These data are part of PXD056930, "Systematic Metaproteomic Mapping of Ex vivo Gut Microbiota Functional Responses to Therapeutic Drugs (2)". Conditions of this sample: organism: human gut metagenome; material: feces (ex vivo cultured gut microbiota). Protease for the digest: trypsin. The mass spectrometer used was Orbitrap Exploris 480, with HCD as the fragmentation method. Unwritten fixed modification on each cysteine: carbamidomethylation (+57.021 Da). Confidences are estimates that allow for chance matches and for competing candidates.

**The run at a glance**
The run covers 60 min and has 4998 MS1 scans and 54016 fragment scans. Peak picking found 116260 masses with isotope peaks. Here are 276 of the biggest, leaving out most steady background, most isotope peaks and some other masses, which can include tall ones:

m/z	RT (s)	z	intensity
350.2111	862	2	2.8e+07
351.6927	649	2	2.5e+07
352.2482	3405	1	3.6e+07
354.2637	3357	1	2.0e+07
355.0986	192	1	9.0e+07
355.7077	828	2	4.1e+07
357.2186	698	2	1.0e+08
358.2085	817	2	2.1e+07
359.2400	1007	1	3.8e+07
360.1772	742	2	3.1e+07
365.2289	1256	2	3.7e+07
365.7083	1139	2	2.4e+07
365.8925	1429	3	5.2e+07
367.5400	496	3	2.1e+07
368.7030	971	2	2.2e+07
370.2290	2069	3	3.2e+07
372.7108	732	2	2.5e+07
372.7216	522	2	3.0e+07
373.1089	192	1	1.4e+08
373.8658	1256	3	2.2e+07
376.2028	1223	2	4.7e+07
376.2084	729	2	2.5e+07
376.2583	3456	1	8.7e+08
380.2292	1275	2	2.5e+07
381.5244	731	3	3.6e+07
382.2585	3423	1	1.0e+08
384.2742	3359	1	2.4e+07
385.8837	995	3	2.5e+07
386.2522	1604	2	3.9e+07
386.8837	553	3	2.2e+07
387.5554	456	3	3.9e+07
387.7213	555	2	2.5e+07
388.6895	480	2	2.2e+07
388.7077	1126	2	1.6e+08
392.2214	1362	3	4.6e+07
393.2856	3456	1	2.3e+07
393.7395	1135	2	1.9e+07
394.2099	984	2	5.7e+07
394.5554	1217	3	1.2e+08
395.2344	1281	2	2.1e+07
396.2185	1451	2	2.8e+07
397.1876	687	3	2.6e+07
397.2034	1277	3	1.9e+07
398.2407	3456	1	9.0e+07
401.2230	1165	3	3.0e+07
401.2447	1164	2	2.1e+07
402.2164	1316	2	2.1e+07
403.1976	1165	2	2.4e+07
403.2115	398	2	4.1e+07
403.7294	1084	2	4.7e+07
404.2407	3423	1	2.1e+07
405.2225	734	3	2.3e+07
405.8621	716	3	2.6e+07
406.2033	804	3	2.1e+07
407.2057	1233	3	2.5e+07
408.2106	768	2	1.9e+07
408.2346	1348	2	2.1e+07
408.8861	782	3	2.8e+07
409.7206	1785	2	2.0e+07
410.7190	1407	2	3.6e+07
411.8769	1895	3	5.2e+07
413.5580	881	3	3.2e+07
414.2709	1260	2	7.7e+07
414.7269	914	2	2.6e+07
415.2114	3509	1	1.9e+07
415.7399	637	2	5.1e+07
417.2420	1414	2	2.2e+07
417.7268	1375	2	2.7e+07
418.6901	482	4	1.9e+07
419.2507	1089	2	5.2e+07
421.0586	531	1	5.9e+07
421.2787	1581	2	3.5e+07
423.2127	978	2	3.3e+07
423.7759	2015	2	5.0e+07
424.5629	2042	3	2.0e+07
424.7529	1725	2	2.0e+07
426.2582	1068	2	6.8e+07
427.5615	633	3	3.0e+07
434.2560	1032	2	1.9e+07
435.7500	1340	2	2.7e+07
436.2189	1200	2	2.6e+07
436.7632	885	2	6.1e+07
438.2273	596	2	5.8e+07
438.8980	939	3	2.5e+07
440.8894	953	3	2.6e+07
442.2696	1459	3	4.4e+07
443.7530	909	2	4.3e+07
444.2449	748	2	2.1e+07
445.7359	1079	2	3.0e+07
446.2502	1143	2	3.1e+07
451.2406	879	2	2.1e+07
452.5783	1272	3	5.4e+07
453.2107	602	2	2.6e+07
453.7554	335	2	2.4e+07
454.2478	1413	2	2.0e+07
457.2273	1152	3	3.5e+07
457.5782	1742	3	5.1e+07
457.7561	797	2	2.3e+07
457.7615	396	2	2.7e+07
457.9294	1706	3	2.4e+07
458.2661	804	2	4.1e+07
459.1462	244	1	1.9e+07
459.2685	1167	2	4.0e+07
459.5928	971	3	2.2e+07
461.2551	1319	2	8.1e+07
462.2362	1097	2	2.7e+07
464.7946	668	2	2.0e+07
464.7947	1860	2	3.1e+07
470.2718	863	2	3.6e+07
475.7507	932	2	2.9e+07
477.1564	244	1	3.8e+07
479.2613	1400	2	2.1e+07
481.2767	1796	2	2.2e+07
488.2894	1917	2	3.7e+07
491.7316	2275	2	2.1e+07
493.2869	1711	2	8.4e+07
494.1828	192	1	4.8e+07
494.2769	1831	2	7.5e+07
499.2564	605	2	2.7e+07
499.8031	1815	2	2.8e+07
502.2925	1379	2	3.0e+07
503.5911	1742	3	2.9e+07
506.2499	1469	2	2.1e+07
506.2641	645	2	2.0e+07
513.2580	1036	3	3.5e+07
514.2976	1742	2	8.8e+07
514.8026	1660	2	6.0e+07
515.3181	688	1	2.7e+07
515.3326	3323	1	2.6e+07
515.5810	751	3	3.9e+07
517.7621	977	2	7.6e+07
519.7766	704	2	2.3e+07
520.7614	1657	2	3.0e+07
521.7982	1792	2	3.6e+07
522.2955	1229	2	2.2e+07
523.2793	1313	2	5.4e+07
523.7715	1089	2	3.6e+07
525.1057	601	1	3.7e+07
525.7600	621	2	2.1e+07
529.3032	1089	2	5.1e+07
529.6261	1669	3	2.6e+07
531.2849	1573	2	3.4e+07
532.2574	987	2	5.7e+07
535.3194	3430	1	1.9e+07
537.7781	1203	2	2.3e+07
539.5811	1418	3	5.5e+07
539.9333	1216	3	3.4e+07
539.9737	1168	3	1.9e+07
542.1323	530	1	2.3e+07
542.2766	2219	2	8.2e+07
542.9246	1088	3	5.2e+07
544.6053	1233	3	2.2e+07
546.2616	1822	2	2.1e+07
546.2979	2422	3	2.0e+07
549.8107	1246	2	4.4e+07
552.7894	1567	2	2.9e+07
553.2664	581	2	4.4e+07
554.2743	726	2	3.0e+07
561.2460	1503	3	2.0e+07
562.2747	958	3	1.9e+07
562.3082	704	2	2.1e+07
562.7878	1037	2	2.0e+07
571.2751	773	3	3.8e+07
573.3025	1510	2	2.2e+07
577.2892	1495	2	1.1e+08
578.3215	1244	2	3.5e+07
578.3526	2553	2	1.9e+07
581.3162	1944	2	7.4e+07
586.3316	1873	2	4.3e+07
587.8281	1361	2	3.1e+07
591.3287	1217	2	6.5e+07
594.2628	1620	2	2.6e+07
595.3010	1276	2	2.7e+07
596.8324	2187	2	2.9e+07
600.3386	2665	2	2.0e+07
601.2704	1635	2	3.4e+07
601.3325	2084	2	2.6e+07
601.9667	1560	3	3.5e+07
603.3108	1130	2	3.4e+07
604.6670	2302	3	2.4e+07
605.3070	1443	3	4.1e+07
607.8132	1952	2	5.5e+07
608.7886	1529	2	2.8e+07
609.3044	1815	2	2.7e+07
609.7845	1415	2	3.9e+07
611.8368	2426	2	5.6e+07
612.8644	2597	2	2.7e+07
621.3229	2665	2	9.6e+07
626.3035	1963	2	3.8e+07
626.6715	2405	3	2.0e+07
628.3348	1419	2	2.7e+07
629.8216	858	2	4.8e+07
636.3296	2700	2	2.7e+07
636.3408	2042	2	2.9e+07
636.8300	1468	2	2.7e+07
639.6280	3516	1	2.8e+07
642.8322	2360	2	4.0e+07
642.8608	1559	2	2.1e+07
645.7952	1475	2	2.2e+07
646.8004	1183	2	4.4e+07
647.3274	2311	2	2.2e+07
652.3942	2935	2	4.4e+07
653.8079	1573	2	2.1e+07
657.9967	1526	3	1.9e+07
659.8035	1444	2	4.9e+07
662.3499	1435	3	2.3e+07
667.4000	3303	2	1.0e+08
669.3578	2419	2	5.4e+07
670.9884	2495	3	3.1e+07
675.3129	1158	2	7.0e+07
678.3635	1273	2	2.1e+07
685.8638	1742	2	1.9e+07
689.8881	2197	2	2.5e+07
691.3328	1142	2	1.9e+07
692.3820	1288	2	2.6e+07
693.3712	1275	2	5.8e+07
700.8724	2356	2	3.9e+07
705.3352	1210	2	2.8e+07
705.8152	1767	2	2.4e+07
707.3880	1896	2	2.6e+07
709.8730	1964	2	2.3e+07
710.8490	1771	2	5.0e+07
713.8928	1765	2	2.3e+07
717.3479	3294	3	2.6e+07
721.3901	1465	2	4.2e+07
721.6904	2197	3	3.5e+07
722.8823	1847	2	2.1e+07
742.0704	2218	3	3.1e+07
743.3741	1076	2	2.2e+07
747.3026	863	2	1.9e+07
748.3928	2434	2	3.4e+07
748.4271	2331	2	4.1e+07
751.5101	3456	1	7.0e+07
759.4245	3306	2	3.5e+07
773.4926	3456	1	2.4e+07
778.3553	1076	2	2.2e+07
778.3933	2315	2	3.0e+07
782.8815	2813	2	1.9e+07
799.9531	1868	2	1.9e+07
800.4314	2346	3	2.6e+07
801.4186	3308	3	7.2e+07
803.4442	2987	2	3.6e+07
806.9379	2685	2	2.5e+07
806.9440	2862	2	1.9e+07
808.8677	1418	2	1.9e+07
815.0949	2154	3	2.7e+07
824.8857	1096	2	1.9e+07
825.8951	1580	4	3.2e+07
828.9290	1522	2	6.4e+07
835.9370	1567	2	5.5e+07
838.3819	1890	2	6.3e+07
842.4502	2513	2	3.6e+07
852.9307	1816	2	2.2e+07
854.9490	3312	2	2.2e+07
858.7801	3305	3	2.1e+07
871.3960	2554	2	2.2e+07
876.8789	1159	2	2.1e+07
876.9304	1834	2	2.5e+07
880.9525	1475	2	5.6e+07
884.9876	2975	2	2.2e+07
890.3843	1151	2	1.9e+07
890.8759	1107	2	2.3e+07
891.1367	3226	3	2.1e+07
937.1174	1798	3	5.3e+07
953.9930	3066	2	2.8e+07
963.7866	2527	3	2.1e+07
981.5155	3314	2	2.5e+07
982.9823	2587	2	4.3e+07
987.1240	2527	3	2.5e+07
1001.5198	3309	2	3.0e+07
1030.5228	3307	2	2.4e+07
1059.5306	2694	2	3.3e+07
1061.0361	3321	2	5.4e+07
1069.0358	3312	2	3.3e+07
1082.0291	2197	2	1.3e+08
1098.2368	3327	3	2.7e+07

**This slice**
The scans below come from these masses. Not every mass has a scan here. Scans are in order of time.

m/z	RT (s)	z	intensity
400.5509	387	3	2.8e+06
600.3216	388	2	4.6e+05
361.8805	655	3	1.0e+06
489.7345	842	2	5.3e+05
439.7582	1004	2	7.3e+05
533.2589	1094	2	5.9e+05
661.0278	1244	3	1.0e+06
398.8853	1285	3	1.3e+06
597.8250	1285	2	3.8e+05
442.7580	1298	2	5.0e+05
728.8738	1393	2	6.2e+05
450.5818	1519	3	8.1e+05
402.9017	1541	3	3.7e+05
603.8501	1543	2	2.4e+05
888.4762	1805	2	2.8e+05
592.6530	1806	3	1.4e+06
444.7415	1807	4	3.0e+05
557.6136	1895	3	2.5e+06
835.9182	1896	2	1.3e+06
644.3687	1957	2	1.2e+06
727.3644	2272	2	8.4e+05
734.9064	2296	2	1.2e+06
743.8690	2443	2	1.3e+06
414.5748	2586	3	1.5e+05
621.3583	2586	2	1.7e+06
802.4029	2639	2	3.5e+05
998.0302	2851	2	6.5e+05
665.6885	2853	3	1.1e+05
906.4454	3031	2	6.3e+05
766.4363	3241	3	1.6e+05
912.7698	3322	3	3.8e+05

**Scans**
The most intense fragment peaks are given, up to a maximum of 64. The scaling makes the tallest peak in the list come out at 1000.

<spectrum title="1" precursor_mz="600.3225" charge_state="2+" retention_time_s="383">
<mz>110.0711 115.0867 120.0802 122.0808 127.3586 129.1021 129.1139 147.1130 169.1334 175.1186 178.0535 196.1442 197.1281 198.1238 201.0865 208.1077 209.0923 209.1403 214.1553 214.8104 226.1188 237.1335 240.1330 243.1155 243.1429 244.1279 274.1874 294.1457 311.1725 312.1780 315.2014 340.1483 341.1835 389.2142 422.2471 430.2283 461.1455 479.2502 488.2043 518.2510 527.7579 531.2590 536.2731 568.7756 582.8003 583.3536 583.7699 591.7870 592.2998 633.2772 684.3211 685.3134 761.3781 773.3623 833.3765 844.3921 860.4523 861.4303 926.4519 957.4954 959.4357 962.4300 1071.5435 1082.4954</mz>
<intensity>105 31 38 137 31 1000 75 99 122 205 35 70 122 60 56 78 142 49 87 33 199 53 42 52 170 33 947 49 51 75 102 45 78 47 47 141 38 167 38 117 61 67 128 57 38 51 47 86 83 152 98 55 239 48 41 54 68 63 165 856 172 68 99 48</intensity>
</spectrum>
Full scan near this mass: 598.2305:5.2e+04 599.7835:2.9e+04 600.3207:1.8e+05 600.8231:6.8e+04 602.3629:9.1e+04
Match: KNPVKDEDVR [99%]
Peaks accounted for:
| m/z | ion |
|---|---|
| 175.1186 | y(1) +R |
| 274.1874 | y(2) +V |
| 389.2142 | y(3) +D |
| 518.2510 | y(4) +E |
| 633.2772 | y(5) +D |
| 761.3781 | y(6) +K |
| 860.4523 | y(7) +V |
| 957.4954 | y(8) +P |
| 479.2502 | y(8)²⁺ |
| 1071.5435 | y(9) +N |
| 536.2731 | y(9)²⁺ |
| 243.1429 | b(2) +KN |
| 926.4519 | b(8) |
| 527.7579 | y(9)-NH3²⁺ |
| 226.1188 | b(2)-NH3 |
| 422.2471 | b(4)-NH3 |
| 169.1334 | internal PV-CO |
| 197.1281 | internal PV |
| 244.1279 | internal KD |
| 311.1725 | internal NPV |
| 684.3211 | internal PVKDED |
| 129.1139 | imm(R) |

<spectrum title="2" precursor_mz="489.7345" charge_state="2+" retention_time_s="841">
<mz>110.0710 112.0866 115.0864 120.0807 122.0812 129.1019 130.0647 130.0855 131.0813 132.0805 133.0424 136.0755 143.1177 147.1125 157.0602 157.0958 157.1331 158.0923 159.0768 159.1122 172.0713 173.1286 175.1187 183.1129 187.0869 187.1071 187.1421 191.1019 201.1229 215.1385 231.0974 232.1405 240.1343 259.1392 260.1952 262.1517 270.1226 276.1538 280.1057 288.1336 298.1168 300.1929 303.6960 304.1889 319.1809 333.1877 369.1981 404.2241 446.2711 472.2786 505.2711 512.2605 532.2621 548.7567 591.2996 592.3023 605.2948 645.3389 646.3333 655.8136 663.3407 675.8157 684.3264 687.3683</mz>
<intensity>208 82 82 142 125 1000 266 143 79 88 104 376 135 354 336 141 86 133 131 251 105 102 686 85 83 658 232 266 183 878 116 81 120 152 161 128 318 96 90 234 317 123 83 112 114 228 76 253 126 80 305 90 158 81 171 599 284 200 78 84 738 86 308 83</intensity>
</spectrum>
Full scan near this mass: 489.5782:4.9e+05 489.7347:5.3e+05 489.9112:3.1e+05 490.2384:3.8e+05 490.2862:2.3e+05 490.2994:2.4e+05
Match: EWASTAASR [99%]
Peaks accounted for:
| m/z | ion |
|---|---|
| 175.1187 | y(1) +R |
| 262.1517 | y(2) +S |
| 333.1877 | y(3) +A |
| 404.2241 | y(4) +A |
| 505.2711 | y(5) +T |
| 592.3023 | y(6) +S |
| 663.3407 | y(7) +A |
| 158.0923 | y(1)-NH3 |
| 298.1168 | b(2)-H2O |
| 288.1336 | a(2) |
| 112.0866 | imm(R-NH3) |

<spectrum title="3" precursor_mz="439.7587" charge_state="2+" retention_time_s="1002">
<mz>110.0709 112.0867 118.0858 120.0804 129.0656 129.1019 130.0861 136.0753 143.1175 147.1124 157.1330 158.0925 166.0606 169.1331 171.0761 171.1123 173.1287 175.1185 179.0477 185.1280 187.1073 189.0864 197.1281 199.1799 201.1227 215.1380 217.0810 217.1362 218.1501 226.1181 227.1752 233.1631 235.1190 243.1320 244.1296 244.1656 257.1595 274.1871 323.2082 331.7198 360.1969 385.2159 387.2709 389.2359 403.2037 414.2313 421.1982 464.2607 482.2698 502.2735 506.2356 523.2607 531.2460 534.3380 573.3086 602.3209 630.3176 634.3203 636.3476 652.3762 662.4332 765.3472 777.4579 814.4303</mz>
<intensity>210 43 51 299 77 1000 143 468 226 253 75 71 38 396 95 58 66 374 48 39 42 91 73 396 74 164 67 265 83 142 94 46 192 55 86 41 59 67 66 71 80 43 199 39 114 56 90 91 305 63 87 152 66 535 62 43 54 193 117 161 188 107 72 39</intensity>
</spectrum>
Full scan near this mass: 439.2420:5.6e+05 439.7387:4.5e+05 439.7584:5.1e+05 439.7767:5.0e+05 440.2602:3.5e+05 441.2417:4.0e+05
Match: TDKFIVR [95%]
Peaks accounted for:
| m/z | ion |
|---|---|
| 175.1185 | y(1) +R |
| 274.1871 | y(2) +V |
| 387.2709 | y(3) +I |
| 534.3380 | y(4) +F |
| 662.4332 | y(5) +K |
| 331.7198 | y(5)²⁺ |
| 777.4579 | y(6) +D |
| 389.2359 | y(6)²⁺ |
| 217.0810 | b(2) +TD |
| 158.0925 | y(1)-NH3 |
| 257.1595 | y(2)-NH3 |
| 323.2082 | y(5)-NH3²⁺ |
| 189.0864 | a(2) |
| 112.0867 | imm(R-NH3) |
| 120.0804 | imm(F) |
Another precursor seems to contribute: STRGEVLAVGNGR (3+, m/z 439.24): y(4) 403.2037, y(5) 502.2735, y(6) 573.3086, b(6) 630.3176

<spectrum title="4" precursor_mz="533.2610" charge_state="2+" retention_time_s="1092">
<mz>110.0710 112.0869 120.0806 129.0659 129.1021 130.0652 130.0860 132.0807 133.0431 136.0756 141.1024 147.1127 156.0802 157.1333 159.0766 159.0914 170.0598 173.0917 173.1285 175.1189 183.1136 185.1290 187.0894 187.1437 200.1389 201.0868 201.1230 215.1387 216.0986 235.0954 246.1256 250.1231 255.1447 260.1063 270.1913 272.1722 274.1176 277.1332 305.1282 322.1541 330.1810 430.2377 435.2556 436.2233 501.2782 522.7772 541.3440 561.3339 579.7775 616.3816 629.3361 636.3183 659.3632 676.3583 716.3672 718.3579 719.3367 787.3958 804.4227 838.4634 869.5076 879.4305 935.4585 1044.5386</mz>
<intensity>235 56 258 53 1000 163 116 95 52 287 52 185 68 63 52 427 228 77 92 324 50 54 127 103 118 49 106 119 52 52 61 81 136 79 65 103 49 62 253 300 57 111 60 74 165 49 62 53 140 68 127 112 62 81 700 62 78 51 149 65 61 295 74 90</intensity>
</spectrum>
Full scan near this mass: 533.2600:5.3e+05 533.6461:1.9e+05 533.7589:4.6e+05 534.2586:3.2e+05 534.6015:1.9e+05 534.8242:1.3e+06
Match: WYSQAGTPR [99%]
Peaks accounted for:
| m/z | ion |
|---|---|
| 175.1189 | y(1) +R |
| 272.1722 | y(2) +P |
| 430.2377 | y(4) +GT |
| 501.2782 | y(5) +A |
| 629.3361 | y(6) +Q |
| 716.3672 | y(7) +S |
| 879.4305 | y(8) +Y |
| 255.1447 | y(2)-NH3 |
| 322.1541 | a(2) |
| 112.0869 | imm(R-NH3) |
| 136.0756 | imm(Y) |
| 159.0914 | imm(W) |

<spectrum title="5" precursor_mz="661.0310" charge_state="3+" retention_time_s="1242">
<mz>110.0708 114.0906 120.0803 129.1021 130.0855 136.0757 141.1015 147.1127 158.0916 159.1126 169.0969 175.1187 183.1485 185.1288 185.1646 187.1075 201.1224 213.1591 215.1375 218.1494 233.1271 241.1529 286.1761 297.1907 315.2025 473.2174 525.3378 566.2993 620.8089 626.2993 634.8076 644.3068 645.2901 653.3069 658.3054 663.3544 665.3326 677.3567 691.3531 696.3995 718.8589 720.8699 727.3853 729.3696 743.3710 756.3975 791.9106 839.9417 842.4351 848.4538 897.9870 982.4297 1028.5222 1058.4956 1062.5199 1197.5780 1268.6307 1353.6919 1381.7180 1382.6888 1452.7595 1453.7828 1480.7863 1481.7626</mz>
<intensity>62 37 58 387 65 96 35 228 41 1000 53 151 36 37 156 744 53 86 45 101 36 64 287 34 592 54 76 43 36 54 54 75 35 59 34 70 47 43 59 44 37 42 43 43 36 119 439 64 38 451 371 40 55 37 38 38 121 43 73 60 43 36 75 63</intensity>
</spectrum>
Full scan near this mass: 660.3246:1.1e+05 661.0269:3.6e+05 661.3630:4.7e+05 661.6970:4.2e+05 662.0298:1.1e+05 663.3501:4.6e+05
Match: SVVLAADRTDEKGNPLPAK [99%]
Peaks accounted for:
| m/z | ion |
|---|---|
| 147.1127 | y(1) +K |
| 218.1494 | y(2) +A |
| 315.2025 | y(3) +P |
| 525.3378 | y(5) +PL |
| 696.3995 | y(7) +GN |
| 663.3544 | y(12)²⁺ |
| 720.8699 | y(13)²⁺ +D |
| 756.3975 | y(14)²⁺ +A |
| 791.9106 | y(15)²⁺ +A |
| 848.4538 | y(16)²⁺ +L |
| 897.9870 | y(17)²⁺ +V |
| 187.1075 | b(2) +SV |
| 286.1761 | b(3) +V |
| 1028.5222 | b(10) |
| 129.1021 | y(1)-H2O |
| 130.0855 | y(1)-NH3 |
| 201.1224 | y(2)-NH3 |
| 297.1907 | y(3)-H2O |
| 839.9417 | y(16)-NH3²⁺ |
| 169.0969 | b(2)-H2O |
| 1268.6307 | b(12)-NH3 |
| 159.1126 | a(2) |
| 185.1288 | internal LA |
| 185.1646 | internal VL-CO |
| 213.1591 | internal VL |

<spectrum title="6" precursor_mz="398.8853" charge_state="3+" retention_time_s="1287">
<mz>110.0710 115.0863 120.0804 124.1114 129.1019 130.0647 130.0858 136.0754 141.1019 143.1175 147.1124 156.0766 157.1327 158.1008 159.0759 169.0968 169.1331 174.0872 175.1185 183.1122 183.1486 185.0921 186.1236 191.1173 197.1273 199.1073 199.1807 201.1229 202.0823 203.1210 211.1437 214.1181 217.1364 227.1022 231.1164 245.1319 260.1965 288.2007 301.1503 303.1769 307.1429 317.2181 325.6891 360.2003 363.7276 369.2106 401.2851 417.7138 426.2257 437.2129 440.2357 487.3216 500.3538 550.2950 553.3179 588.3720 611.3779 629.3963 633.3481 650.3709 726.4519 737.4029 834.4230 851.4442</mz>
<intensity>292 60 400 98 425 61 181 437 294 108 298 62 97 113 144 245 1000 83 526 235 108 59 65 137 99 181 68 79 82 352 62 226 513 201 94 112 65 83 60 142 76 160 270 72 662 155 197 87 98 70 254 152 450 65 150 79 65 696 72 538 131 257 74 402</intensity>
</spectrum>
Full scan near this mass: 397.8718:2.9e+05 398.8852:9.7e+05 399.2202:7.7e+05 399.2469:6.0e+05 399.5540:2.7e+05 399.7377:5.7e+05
Match: LMVNSPLHQR [99%]
Peaks accounted for:
| m/z | ion |
|---|---|
| 175.1185 | y(1) +R |
| 303.1769 | y(2) +Q |
| 440.2357 | y(3) +H |
| 553.3179 | y(4) +L |
| 650.3709 | y(5) +P |
| 325.6891 | y(5)²⁺ |
| 737.4029 | y(6) +S |
| 851.4442 | y(7) +N |
| 426.2257 | y(7)²⁺ |
| 245.1319 | b(2) +LM |
| 633.3481 | y(5)-NH3 |
| 360.2003 | y(6)-H2O²⁺ |
| 834.4230 | y(7)-NH3 |
| 417.7138 | y(7)-NH3²⁺ |
| 217.1364 | a(2) |
| 301.1503 | internal VNS |
| 110.0710 | imm(H) |

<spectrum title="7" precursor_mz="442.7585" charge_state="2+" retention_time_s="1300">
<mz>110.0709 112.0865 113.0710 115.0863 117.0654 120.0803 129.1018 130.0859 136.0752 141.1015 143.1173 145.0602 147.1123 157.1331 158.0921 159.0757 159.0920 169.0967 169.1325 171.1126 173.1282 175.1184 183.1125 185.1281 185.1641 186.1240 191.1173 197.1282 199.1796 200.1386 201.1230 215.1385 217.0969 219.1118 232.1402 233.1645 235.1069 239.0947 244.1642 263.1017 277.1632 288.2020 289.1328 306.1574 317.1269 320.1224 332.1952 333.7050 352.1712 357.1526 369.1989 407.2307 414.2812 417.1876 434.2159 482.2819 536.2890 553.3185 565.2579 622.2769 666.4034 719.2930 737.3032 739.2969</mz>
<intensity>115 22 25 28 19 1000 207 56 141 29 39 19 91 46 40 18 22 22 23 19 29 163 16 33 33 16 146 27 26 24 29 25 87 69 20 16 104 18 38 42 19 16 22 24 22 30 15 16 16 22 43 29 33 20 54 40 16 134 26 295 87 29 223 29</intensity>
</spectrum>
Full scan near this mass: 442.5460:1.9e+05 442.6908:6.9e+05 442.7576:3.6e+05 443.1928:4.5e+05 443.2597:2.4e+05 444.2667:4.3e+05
Match: AFIALHGR [90%]
Peaks accounted for:
| m/z | ion |
|---|---|
| 175.1184 | y(1) +R |
| 232.1402 | y(2) +G |
| 369.1989 | y(3) +H |
| 482.2819 | y(4) +L |
| 553.3185 | y(5) +A |
| 277.1632 | y(5)²⁺ |
| 666.4034 | y(6) +I |
| 333.7050 | y(6)²⁺ |
| 219.1118 | b(2) +AF |
| 332.1952 | b(3) +I |
| 158.0921 | y(1)-NH3 |
| 352.1712 | y(3)-NH3 |
| 536.2890 | y(5)-NH3 |
| 191.1173 | a(2) |
| 157.1331 | internal IA-CO |
| 185.1281 | internal IA |
| 110.0709 | imm(H) |
| 112.0865 | imm(R-NH3) |
| 120.0803 | imm(F) |

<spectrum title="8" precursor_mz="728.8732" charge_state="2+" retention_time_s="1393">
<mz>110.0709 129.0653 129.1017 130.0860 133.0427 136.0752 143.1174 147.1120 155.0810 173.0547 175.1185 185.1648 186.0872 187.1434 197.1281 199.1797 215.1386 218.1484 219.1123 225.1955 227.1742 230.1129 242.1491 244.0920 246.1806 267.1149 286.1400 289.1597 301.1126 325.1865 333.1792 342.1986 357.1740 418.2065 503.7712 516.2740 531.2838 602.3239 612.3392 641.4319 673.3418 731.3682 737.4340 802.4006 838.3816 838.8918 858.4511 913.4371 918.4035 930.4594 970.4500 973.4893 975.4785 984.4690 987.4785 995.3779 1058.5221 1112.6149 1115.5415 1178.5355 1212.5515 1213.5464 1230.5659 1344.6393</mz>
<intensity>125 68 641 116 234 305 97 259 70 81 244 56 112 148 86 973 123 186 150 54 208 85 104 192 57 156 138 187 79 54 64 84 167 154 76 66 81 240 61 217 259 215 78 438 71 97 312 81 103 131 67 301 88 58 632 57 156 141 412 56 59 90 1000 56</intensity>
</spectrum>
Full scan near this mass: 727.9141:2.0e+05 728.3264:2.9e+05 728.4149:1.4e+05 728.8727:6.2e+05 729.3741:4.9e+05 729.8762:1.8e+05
Match: IIDGAGQAEAIENR [99%]
Peaks accounted for:
| m/z | ion |
|---|---|
| 175.1185 | y(1) +R |
| 289.1597 | y(2) +N |
| 418.2065 | y(3) +E |
| 531.2838 | y(4) +I |
| 602.3239 | y(5) +A |
| 731.3682 | y(6) +E |
| 802.4006 | y(7) +A |
| 930.4594 | y(8) +Q |
| 987.4785 | y(9) +G |
| 1058.5221 | y(10) +A |
| 1115.5415 | y(11) +G |
| 1230.5659 | y(12) +D |
| 227.1742 | b(2) +II |
| 342.1986 | b(3) +D |
| 913.4371 | y(8)-NH3 |
| 970.4500 | y(9)-NH3 |
| 1212.5515 | y(12)-H2O |
| 1213.5464 | y(12)-NH3 |
| 838.3816 | b(9)-NH3 |
| 199.1797 | a(2) |
| 129.0653 | internal GA |
| 173.0547 | internal DG |
| 186.0872 | internal GQ |
| 244.0920 | internal EN |
| 286.1400 | internal IDG |
| 301.1126 | internal DGAG |
| 357.1740 | internal IEN |

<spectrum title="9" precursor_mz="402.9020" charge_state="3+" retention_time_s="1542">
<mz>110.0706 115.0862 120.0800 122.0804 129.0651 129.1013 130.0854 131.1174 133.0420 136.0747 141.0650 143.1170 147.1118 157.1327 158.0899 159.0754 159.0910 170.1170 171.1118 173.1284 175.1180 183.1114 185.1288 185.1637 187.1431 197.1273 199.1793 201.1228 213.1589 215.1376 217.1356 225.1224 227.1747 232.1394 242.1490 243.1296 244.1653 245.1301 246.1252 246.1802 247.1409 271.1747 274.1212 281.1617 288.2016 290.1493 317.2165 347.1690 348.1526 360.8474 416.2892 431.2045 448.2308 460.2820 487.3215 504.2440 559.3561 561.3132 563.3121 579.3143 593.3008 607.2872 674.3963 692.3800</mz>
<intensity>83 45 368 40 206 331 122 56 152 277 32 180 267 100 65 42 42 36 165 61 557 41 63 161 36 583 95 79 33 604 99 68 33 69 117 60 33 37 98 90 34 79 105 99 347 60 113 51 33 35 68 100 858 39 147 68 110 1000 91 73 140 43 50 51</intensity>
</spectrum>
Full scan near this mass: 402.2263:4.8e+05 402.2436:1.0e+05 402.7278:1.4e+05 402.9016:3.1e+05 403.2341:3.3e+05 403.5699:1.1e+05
Match: MKSPYIAVAVK [90%]
Peaks accounted for:
| m/z | ion |
|---|---|
| 147.1118 | y(1) +K |
| 246.1802 | y(2) +V |
| 317.2165 | y(3) +A |
| 416.2892 | y(4) +V |
| 487.3215 | y(5) +A |
| 244.1653 | y(5)²⁺ |
| 347.1690 | b(3) +MKS |
| 607.2872 | b(5) +PY |
| 129.1013 | y(1)-H2O |
| 130.0854 | y(1)-NH3 |
| 136.0747 | imm(Y) |

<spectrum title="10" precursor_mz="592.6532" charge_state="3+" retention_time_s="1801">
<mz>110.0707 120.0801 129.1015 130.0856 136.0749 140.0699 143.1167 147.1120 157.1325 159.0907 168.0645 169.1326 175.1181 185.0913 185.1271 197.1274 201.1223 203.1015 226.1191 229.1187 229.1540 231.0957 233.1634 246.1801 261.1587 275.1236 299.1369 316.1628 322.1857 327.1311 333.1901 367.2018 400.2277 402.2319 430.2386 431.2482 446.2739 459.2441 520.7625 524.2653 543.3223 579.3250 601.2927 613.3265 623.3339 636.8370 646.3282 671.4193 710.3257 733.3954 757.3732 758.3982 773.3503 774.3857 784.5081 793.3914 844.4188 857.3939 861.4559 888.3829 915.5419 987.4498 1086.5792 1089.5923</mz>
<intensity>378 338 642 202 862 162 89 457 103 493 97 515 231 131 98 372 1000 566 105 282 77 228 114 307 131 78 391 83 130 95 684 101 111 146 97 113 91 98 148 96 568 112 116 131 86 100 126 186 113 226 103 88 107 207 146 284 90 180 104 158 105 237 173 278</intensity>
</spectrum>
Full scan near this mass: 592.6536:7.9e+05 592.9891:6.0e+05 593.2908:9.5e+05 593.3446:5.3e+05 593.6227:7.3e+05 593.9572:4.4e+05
Match: DILAHHPGAQIVYDVK [90%]
Peaks accounted for:
| m/z | ion |
|---|---|
| 147.1120 | y(1) +K |
| 246.1801 | y(2) +V |
| 524.2653 | y(4) +YD |
| 623.3339 | y(5) +V |
| 1089.5923 | y(10) |
| 229.1187 | b(2) +DI |
| 520.7625 | b(10)²⁺ |
| 129.1015 | y(1)-H2O |
| 130.0856 | y(1)-NH3 |
| 229.1540 | y(2)-NH3 |
| 757.3732 | b(14)-NH3²⁺ |
| 201.1223 | a(2) |
| 226.1191 | internal PGA |
| 322.1857 | internal LAH |
| 459.2441 | internal LAHH |
| 110.0707 | imm(H) |
| 136.0749 | imm(Y) |

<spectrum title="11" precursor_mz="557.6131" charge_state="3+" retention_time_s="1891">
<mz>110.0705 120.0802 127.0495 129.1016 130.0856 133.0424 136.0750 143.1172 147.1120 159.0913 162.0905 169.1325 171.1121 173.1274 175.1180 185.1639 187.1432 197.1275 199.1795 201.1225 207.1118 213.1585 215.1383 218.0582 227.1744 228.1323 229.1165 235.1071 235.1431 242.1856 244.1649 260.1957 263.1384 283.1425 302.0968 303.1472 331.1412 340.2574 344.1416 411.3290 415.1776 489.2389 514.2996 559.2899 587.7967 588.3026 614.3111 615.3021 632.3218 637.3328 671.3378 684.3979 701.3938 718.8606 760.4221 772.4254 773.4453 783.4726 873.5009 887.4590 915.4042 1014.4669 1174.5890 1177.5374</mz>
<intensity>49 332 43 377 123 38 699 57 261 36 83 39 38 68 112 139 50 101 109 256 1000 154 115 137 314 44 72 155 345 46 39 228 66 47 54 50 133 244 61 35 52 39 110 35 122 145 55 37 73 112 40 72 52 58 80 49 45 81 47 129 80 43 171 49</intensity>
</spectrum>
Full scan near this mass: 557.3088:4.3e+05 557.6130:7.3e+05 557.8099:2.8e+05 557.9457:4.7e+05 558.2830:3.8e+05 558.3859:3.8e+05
Match: SFYVGDELKQEDIK [99%]
Peaks accounted for:
| m/z | ion |
|---|---|
| 147.1120 | y(1) +K |
| 260.1957 | y(2) +I |
| 632.3218 | y(5) +QED |
| 760.4221 | y(6) +K |
| 873.5009 | y(7) +L |
| 559.2899 | y(9)²⁺ +DE |
| 1174.5890 | y(10) +G |
| 587.7967 | y(10)²⁺ |
| 637.3328 | y(11)²⁺ +V |
| 718.8606 | y(12)²⁺ +Y |
| 235.1071 | b(2) +SF |
| 129.1016 | y(1)-H2O |
| 130.0856 | y(1)-NH3 |
| 242.1856 | y(2)-H2O |
| 614.3111 | y(5)-H2O |
| 207.1118 | a(2) |
| 201.1225 | internal DI-CO |
| 229.1165 | internal DI |
| 235.1431 | internal YV-CO |
| 263.1384 | internal YV |
| 302.0968 | internal GDE |
| 415.1776 | internal GDEL |
| 120.0802 | imm(F) |
| 136.0750 | imm(Y) |
| 588.3026 | y(10)²⁺+i |

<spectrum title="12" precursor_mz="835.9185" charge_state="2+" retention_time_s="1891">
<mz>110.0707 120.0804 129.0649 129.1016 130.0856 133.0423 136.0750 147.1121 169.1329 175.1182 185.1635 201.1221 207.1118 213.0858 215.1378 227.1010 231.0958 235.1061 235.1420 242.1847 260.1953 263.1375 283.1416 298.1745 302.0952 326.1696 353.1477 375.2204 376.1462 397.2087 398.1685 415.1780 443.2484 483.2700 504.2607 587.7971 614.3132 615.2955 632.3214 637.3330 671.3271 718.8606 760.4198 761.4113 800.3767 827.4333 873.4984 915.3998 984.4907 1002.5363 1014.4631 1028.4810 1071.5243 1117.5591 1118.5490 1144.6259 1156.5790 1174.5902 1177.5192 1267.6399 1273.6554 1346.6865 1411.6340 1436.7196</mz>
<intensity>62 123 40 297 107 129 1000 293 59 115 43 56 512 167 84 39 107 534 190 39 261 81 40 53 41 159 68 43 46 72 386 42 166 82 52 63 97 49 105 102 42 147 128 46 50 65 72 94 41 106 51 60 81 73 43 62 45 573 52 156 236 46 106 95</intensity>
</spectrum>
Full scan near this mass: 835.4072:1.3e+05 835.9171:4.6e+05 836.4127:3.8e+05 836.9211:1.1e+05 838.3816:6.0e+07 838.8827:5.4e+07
Same neutral mass as scan 11, at another charge and at about the same time. The peaks in common include scan 11's y(2), y(5), y(6), y(7), y(10), y(10)²⁺, y(11)²⁺ and y(12)²⁺.
Match: SFYVGDELKQEDIK [99%]
Peaks accounted for:
| m/z | ion |
|---|---|
| 147.1121 | y(1) +K |
| 260.1953 | y(2) +I |
| 375.2204 | y(3) +D |
| 504.2607 | y(4) +E |
| 632.3214 | y(5) +Q |
| 760.4198 | y(6) +K |
| 873.4984 | y(7) +L |
| 1002.5363 | y(8) +E |
| 1117.5591 | y(9) +D |
| 1174.5902 | y(10) +G |
| 587.7971 | y(10)²⁺ |
| 1273.6554 | y(11) +V |
| 637.3330 | y(11)²⁺ |
| 1436.7196 | y(12) +Y |
| 718.8606 | y(12)²⁺ |
| 235.1061 | b(2) +SF |
| 398.1685 | b(3) +Y |
| 1411.6340 | b(12) |
| 129.1016 | y(1)-H2O |
| 130.0856 | y(1)-NH3 |
| 242.1847 | y(2)-H2O |
| 614.3132 | y(5)-H2O |
| 615.2955 | y(5)-NH3 |
| 1156.5790 | y(10)-H2O |
| 207.1118 | a(2) |
| 235.1420 | internal YV-CO |
| 263.1375 | internal YV |
| 302.0952 | internal GDE |
| 415.1780 | internal GDEL |
| 120.0804 | imm(F) |
| 136.0750 | imm(Y) |

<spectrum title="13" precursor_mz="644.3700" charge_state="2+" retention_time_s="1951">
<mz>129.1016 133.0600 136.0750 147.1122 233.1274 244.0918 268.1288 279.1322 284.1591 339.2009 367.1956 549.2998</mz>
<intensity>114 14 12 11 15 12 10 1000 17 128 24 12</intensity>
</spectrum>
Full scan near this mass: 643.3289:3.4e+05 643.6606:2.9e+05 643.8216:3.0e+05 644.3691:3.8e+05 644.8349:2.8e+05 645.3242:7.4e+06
Match: SPVILAGTPGTFK [90%]
Peaks accounted for:
| m/z | ion |
|---|---|
| 147.1122 | y(1) +K |
| 549.2998 | y(5) |
| 284.1591 | b(3) +SPV |
| 129.1016 | y(1)-H2O |

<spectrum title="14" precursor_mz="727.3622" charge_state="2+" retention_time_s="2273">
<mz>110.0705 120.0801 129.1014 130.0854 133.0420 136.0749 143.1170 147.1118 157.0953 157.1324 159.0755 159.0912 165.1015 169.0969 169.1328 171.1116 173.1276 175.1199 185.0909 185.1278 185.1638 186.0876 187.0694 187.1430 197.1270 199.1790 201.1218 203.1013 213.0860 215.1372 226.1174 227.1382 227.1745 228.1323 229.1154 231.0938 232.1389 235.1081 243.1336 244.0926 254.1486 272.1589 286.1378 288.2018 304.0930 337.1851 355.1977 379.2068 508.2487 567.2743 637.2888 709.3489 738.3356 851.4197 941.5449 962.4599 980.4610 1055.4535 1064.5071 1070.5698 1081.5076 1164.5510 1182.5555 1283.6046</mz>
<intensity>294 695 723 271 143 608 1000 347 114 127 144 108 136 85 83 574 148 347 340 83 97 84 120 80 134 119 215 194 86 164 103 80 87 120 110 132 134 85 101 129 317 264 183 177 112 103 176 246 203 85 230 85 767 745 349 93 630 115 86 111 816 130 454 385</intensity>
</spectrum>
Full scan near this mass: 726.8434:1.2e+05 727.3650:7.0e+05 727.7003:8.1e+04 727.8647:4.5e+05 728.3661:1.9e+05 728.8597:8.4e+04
Match: GITTTELTEEFGR [99%]
Peaks accounted for:
| m/z | ion |
|---|---|
| 175.1199 | y(1) +R |
| 232.1389 | y(2) +G |
| 379.2068 | y(3) +F |
| 508.2487 | y(4) +E |
| 637.2888 | y(5) +E |
| 738.3356 | y(6) +T |
| 851.4197 | y(7) +L |
| 980.4610 | y(8) +E |
| 1081.5076 | y(9) +T |
| 1182.5555 | y(10) +T |
| 1283.6046 | y(11) +T |
| 171.1116 | b(2) +GI |
| 272.1589 | b(3) +T |
| 962.4599 | y(8)-H2O |
| 1164.5510 | y(10)-H2O |
| 254.1486 | b(3)-H2O |
| 355.1977 | b(4)-H2O |
| 143.1170 | a(2) |
| 185.0909 | internal TT-H2O |
| 187.1430 | internal IT-CO |
| 197.1270 | internal IT-H2O |
| 203.1013 | internal TT |
| 213.0860 | internal TE-H2O |
| 215.1372 | internal IT |
| 231.0938 | internal TE |
| 243.1336 | internal EL |
| 120.0801 | imm(F) |

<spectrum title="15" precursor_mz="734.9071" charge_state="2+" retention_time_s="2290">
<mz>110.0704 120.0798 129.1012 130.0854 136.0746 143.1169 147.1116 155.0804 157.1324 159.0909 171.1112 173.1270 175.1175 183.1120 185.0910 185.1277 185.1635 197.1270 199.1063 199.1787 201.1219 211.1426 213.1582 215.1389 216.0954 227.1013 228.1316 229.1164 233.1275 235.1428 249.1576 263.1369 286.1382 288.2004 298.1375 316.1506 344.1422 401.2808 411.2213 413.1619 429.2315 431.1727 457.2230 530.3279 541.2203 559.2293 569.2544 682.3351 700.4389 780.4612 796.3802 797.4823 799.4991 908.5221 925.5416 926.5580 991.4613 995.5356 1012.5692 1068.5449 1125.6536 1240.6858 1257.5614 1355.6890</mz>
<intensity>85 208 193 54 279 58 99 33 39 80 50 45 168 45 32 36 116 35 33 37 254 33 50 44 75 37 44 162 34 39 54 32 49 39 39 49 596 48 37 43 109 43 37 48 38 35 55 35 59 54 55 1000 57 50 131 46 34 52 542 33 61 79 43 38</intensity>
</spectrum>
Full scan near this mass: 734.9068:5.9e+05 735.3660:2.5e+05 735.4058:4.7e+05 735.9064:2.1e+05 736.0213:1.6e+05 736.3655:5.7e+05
Match: LDDISQPGIELIR [99%]
Peaks accounted for:
| m/z | ion |
|---|---|
| 175.1175 | y(1) +R |
| 288.2004 | y(2) +I |
| 401.2808 | y(3) +L |
| 530.3279 | y(4) +E |
| 797.4823 | y(7) +PGI |
| 925.5416 | y(8) +Q |
| 1012.5692 | y(9) +S |
| 1125.6536 | y(10) +I |
| 1240.6858 | y(11) +D |
| 229.1164 | b(2) +LD |
| 344.1422 | b(3) +D |
| 457.2230 | b(4) +I |
| 780.4612 | y(7)-NH3 |
| 995.5356 | y(9)-NH3 |
| 201.1219 | a(2) |
| 316.1506 | a(3) |
| 429.2315 | a(4) |
| 143.1169 | internal GI-CO |
| 155.0804 | internal PG |
| 171.1112 | internal GI |
| 216.0954 | internal SQ |
| 431.1727 | internal DDIS |

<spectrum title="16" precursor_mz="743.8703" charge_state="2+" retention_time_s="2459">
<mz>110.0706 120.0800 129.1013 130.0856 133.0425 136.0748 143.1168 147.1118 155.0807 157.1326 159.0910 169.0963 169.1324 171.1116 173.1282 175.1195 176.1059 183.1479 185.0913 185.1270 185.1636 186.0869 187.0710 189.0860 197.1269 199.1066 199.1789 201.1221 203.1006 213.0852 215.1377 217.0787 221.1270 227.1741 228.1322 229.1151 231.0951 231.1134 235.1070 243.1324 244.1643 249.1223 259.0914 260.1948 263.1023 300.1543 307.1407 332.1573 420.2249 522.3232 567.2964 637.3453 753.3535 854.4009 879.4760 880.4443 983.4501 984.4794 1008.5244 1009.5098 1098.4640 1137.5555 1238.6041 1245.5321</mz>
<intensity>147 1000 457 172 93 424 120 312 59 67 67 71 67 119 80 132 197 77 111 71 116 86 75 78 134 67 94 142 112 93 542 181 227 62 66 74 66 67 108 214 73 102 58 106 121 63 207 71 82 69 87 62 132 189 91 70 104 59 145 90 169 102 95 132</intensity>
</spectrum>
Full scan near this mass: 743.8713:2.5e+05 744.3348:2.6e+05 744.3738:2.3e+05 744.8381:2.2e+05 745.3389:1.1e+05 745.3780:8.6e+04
Match: FTTEEEIDYVIK [99%]
Peaks accounted for:
| m/z | ion |
|---|---|
| 147.1118 | y(1) +K |
| 260.1948 | y(2) +I |
| 522.3232 | y(4) +YV |
| 637.3453 | y(5) +D |
| 879.4760 | y(7) +EI |
| 1008.5244 | y(8) +E |
| 1137.5555 | y(9) +E |
| 1238.6041 | y(10) +T |
| 249.1223 | b(2) +FT |
| 129.1013 | y(1)-H2O |
| 130.0856 | y(1)-NH3 |
| 231.1134 | b(2)-H2O |
| 332.1573 | b(3)-H2O |
| 221.1270 | a(2) |
| 120.0800 | imm(F) |
| 136.0748 | imm(Y) |

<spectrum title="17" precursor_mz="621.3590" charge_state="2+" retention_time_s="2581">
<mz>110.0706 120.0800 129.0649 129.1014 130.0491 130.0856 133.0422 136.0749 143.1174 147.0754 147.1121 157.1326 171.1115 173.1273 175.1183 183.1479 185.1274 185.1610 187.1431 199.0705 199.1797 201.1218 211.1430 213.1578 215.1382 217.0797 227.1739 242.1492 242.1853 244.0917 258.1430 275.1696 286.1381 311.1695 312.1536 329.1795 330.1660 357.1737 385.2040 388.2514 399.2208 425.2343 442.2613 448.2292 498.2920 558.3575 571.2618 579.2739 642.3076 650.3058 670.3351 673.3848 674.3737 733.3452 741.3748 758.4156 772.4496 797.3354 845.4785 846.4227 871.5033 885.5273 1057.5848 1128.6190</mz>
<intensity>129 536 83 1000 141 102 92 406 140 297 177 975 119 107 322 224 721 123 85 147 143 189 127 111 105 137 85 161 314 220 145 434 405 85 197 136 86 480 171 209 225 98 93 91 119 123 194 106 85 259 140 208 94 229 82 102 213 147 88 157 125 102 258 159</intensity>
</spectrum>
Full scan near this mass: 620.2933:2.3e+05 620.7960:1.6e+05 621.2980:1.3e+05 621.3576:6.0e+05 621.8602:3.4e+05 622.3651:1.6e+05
Match: LAGDIVDAVLKQ [99%]
Peaks accounted for:
| m/z | ion |
|---|---|
| 147.0754 | y(1) +Q |
| 275.1696 | y(2) +K |
| 388.2514 | y(3) +L |
| 558.3575 | y(5) +AV |
| 673.3848 | y(6) +D |
| 772.4496 | y(7) +V |
| 885.5273 | y(8) +I |
| 1057.5848 | y(10) +GD |
| 1128.6190 | y(11) +A |
| 185.1274 | b(2) +LA |
| 242.1492 | b(3) +G |
| 357.1737 | b(4) +D |
| 129.0649 | y(1)-H2O |
| 130.0491 | y(1)-NH3 |
| 258.1430 | y(2)-NH3 |
| 157.1326 | a(2) |
| 329.1795 | a(4) |
| 244.0917 | internal AGD |
| 286.1381 | internal GDI |
| 385.2040 | internal GDIV |
| 399.2208 | internal IVDA |
Another precursor seems to contribute: ESLLM(+15.99)AMCIR (2+, m/z 620.30): y(1) 175.1183, b(2) 217.0797, b(3) 330.1660, y(3) 448.2292, y(4) 579.2739, y(5) 650.3058

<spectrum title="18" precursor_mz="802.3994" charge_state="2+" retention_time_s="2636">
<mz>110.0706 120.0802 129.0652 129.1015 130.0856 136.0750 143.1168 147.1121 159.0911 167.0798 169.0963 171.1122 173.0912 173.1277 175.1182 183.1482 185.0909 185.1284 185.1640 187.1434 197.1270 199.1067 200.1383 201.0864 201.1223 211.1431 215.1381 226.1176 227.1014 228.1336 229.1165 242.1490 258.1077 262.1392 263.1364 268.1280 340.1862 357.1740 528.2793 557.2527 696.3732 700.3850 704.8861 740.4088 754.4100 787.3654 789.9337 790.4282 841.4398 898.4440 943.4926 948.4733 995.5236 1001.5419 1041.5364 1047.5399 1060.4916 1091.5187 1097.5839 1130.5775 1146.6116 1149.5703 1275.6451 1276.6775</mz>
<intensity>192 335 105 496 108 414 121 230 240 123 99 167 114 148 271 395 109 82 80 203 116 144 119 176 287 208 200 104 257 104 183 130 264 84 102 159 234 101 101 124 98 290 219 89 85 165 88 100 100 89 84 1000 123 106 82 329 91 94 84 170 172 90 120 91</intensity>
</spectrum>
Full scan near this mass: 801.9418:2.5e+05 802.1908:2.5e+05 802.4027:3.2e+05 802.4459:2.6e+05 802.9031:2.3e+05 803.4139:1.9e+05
Match: AEGAEVVPSLEEAFR [99%]
Peaks accounted for:
| m/z | ion |
|---|---|
| 175.1182 | y(1) +R |
| 948.4733 | y(8) |
| 1047.5399 | y(9) +V |
| 1146.6116 | y(10) +V |
| 1275.6451 | y(11) +E |
| 201.0864 | b(2) +AE |
| 258.1077 | b(3) +G |
| 557.2527 | b(6) +AEV |
| 173.0912 | a(2) |
| 357.1740 | internal GAEV |
| 120.0802 | imm(F) |

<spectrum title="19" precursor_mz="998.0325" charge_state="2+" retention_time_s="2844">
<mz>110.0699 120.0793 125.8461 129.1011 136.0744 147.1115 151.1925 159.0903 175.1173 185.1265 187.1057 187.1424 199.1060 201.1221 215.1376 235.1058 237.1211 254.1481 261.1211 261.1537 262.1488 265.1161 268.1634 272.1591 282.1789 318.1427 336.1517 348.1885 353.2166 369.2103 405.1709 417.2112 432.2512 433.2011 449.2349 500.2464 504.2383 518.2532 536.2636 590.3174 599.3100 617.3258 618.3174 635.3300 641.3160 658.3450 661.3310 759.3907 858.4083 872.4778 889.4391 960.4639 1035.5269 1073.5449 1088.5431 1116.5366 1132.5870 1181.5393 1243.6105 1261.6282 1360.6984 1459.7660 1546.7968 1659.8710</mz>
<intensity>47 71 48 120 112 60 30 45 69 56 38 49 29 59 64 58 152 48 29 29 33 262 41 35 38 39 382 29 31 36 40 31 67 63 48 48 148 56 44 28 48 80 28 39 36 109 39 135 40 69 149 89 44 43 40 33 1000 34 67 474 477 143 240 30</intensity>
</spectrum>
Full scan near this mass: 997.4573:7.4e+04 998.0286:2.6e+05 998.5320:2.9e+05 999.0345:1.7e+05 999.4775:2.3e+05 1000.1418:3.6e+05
Match: TYALSVVEPYITPEGISR [90%]
Peaks accounted for:
| m/z | ion |
|---|---|
| 175.1173 | y(1) +R |
| 262.1488 | y(2) +S |
| 432.2512 | y(4) +GI |
| 658.3450 | y(6) +PE |
| 759.3907 | y(7) +T |
| 872.4778 | y(8) +I |
| 1035.5269 | y(9) +Y |
| 1132.5870 | y(10) +P |
| 1261.6282 | y(11) +E |
| 1360.6984 | y(12) +V |
| 1459.7660 | y(13) +V |
| 1546.7968 | y(14) +S |
| 1659.8710 | y(15) +L |
| 265.1161 | b(2) +TY |
| 336.1517 | b(3) +A |
| 449.2349 | b(4) +L |
| 536.2636 | b(5) +S |
| 635.3300 | b(6) +V |
| 641.3160 | y(6)-NH3 |
| 1243.6105 | y(11)-H2O |
| 318.1427 | b(3)-H2O |
| 518.2532 | b(5)-H2O |
| 617.3258 | b(6)-H2O |
| 237.1211 | a(2) |
| 185.1265 | internal AL |
| 187.1057 | internal SV |
| 187.1424 | internal IT-CO |
| 199.1060 | internal TP |
| 201.1221 | internal LS |
| 215.1376 | internal IT |
| 235.1058 | internal YA |
| 254.1481 | internal ALS-H2O |
| 261.1211 | internal PY |
| 272.1591 | internal ALS |
| 348.1885 | internal YAL |
| 136.0744 | imm(Y) |

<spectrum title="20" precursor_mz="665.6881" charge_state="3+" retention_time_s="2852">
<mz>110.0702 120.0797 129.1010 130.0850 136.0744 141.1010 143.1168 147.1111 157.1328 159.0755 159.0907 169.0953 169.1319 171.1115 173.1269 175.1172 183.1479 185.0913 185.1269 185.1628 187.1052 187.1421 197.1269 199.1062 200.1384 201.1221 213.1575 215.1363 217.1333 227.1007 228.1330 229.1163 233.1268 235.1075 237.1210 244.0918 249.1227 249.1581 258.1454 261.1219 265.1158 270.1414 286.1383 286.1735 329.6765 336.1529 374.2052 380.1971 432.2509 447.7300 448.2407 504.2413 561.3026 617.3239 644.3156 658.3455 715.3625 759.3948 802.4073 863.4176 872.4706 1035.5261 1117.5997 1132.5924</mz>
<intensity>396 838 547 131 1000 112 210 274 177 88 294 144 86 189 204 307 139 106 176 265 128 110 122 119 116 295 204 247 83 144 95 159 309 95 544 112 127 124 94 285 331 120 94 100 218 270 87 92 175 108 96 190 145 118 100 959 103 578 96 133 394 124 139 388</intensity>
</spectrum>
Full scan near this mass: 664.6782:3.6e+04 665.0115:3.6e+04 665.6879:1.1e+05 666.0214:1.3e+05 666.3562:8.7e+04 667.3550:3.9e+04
Same neutral mass as scan 19, in a different charge state and at about the same time. The peaks in common include that scan's b(3), y(1), y(4), y(6), y(7), y(8), y(9) and y(10).
Match: TYALSVVEPYITPEGISR [99%]
Peaks accounted for:
| m/z | ion |
|---|---|
| 175.1172 | y(1) +R |
| 432.2509 | y(4) +GIS |
| 561.3026 | y(5) +E |
| 658.3455 | y(6) +P |
| 329.6765 | y(6)²⁺ |
| 759.3948 | y(7) +T |
| 380.1971 | y(7)²⁺ |
| 872.4706 | y(8) +I |
| 1035.5261 | y(9) +Y |
| 1132.5924 | y(10) +P |
| 265.1158 | b(2) +TY |
| 336.1529 | b(3) +A |
| 617.3239 | b(6)-H2O |
| 237.1210 | a(2) |
| 286.1735 | internal SVV |
| 374.2052 | internal PYI |
| 136.0744 | imm(Y) |

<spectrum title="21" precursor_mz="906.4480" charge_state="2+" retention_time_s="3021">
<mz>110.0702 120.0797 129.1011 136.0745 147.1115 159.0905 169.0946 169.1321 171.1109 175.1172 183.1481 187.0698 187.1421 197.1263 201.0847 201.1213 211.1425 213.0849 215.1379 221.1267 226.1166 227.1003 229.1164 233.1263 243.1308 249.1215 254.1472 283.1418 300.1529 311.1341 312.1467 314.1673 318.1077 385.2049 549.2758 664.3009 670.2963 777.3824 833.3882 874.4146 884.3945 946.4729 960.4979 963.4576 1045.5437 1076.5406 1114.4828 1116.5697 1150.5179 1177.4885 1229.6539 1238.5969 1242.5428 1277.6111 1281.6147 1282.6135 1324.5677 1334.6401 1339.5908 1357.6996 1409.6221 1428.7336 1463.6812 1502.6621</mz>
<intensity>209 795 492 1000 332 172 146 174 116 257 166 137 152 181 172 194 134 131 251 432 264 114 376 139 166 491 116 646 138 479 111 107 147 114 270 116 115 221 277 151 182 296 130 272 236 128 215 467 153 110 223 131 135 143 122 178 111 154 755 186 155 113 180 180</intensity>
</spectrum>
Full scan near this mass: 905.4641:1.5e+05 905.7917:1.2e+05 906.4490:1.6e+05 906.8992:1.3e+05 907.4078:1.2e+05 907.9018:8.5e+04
Match: TFVEGSNLWLDGVMSR isolated at M+1 [99%]
Peaks accounted for:
| m/z | ion |
|---|---|
| 175.1172 | y(1) +R |
| 549.2758 | y(5) |
| 664.3009 | y(6) +D |
| 777.3824 | y(7) +L |
| 963.4576 | y(8) +W |
| 1076.5406 | y(9) +L |
| 1277.6111 | y(11) +SN |
| 1334.6401 | y(12) +G |
| 1463.6812 | y(13) +E |
| 249.1215 | b(2) +TF |
| 221.1267 | a(2) |
| 385.2049 | internal LDGV |
| 120.0797 | imm(F) |
| 159.0905 | imm(W) |

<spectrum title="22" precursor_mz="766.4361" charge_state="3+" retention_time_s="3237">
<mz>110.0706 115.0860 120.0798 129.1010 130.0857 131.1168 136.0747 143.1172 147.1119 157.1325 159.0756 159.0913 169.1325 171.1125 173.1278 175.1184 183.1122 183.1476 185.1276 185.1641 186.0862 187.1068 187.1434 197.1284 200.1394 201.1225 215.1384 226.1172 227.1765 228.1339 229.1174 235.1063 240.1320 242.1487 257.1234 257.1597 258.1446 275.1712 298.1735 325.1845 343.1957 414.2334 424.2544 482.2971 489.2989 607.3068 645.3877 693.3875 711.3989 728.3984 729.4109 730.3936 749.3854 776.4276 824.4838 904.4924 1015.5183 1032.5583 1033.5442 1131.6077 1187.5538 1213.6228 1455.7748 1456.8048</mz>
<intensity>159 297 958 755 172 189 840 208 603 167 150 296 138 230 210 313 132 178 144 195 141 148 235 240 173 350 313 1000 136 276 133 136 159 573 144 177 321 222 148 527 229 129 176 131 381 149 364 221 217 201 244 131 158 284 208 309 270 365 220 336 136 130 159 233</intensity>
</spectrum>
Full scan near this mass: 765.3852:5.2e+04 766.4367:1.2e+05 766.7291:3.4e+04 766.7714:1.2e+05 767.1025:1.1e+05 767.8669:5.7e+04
Match: IQTALTTLPQVVQQMGVTIQK [99%]
Peaks accounted for:
| m/z | ion |
|---|---|
| 147.1119 | y(1) +K |
| 275.1712 | y(2) +Q |
| 489.2989 | y(4) +TI |
| 645.3877 | y(6) +GV |
| 776.4276 | y(7) +M |
| 904.4924 | y(8) +Q |
| 1032.5583 | y(9) +Q |
| 1131.6077 | y(10) +V |
| 1455.7748 | y(13) +PQV |
| 728.3984 | y(13)²⁺ |
| 242.1487 | b(2) +IQ |
| 343.1957 | b(3) +T |
| 414.2334 | b(4) +A |
| 729.4109 | b(7) +LTT |
| 129.1010 | y(1)-H2O |
| 130.0857 | y(1)-NH3 |
| 257.1597 | y(2)-H2O |
| 258.1446 | y(2)-NH3 |
| 1015.5183 | y(9)-NH3 |
| 325.1845 | b(3)-H2O |
| 711.3989 | b(7)-H2O |
| 824.4838 | b(8)-H2O |
| 424.2544 | internal PQVV |

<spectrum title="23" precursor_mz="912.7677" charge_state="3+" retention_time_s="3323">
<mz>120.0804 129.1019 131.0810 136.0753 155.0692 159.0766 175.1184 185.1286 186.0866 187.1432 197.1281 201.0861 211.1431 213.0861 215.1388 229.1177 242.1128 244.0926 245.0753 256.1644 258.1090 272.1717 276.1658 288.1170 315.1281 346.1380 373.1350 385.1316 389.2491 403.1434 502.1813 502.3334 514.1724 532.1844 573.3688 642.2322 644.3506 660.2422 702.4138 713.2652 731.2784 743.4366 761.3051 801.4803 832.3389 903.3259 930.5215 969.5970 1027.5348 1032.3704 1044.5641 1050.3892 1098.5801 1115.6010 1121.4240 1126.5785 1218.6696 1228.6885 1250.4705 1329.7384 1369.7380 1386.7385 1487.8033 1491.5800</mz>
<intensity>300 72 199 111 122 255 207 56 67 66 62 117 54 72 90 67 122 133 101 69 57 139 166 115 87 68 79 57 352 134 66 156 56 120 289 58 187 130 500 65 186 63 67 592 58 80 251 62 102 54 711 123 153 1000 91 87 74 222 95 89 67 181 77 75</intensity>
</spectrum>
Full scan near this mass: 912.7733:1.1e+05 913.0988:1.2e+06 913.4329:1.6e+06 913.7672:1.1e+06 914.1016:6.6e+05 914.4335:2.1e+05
Match: SAEDEQANGFAETGTIANEVEAILTR [99%]
Peaks accounted for:
| m/z | ion |
|---|---|
| 175.1184 | y(1) +R |
| 276.1658 | y(2) +T |
| 389.2491 | y(3) +L |
| 502.3334 | y(4) +I |
| 573.3688 | y(5) +A |
| 702.4138 | y(6) +E |
| 801.4803 | y(7) +V |
| 930.5215 | y(8) +E |
| 1044.5641 | y(9) +N |
| 1115.6010 | y(10) +A |
| 1228.6885 | y(11) +I |
| 1329.7384 | y(12) +T |
| 1386.7385 | y(13) +G |
| 1487.8033 | y(14) +T |
| 159.0766 | b(2) +SA |
| 288.1170 | b(3) +E |
| 403.1434 | b(4) +D |
| 532.1844 | b(5) +E |
| 660.2422 | b(6) +Q |
| 731.2784 | b(7) +A |
| 1027.5348 | y(9)-NH3 |
| 1098.5801 | y(10)-NH3 |
| 1369.7380 | y(13)-NH3 |
| 385.1316 | b(4)-H2O |
| 514.1724 | b(5)-H2O |
| 642.2322 | b(6)-H2O |
| 713.2652 | b(7)-H2O |
| 1491.5800 | b(15)-NH3 |
| 131.0810 | a(2) |
| 185.1286 | internal IA |
| 186.0866 | internal AN |
| 187.1432 | internal TI-CO |
| 197.1281 | internal TI-H2O |
| 201.0861 | internal AE |
| 215.1388 | internal TI |
| 229.1177 | internal EV |
| 244.0926 | internal NE |
| 245.0753 | internal ED |
| 258.1090 | internal EQ |
| 315.1281 | internal ANE |
| 373.1350 | internal DEQ |
| 120.0804 | imm(F) |

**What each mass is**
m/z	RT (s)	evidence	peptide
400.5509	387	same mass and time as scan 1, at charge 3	KNPVKDEDVR
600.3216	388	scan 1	KNPVKDEDVR
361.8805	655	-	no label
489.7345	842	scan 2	EWASTAASR
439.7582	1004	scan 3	TDKFIVR
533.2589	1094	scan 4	WYSQAGTPR
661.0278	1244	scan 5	SVVLAADRTDEKGNPLPAK
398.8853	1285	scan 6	LMVNSPLHQR
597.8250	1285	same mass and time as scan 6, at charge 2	LMVNSPLHQR
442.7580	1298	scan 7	AFIALHGR
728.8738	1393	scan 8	IIDGAGQAEAIENR
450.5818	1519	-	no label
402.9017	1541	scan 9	MKSPYIAVAVK
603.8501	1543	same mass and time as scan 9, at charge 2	MKSPYIAVAVK
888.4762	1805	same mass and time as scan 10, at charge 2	DILAHHPGAQIVYDVK
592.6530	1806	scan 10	DILAHHPGAQIVYDVK
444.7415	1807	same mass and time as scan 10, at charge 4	DILAHHPGAQIVYDVK
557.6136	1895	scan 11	SFYVGDELKQEDIK
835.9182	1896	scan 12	SFYVGDELKQEDIK
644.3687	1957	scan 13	SPVILAGTPGTFK
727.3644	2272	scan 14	GITTTELTEEFGR
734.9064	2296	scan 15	LDDISQPGIELIR
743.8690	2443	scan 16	FTTEEEIDYVIK
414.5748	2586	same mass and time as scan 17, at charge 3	LAGDIVDAVLKQ
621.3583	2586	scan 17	LAGDIVDAVLKQ
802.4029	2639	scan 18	AEGAEVVPSLEEAFR
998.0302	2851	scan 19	TYALSVVEPYITPEGISR
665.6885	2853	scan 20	TYALSVVEPYITPEGISR
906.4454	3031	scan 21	TFVEGSNLWLDGVMSR isolated at M+1
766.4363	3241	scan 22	IQTALTTLPQVVQQMGVTIQK
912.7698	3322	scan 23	SAEDEQANGFAETGTIANEVEAILTR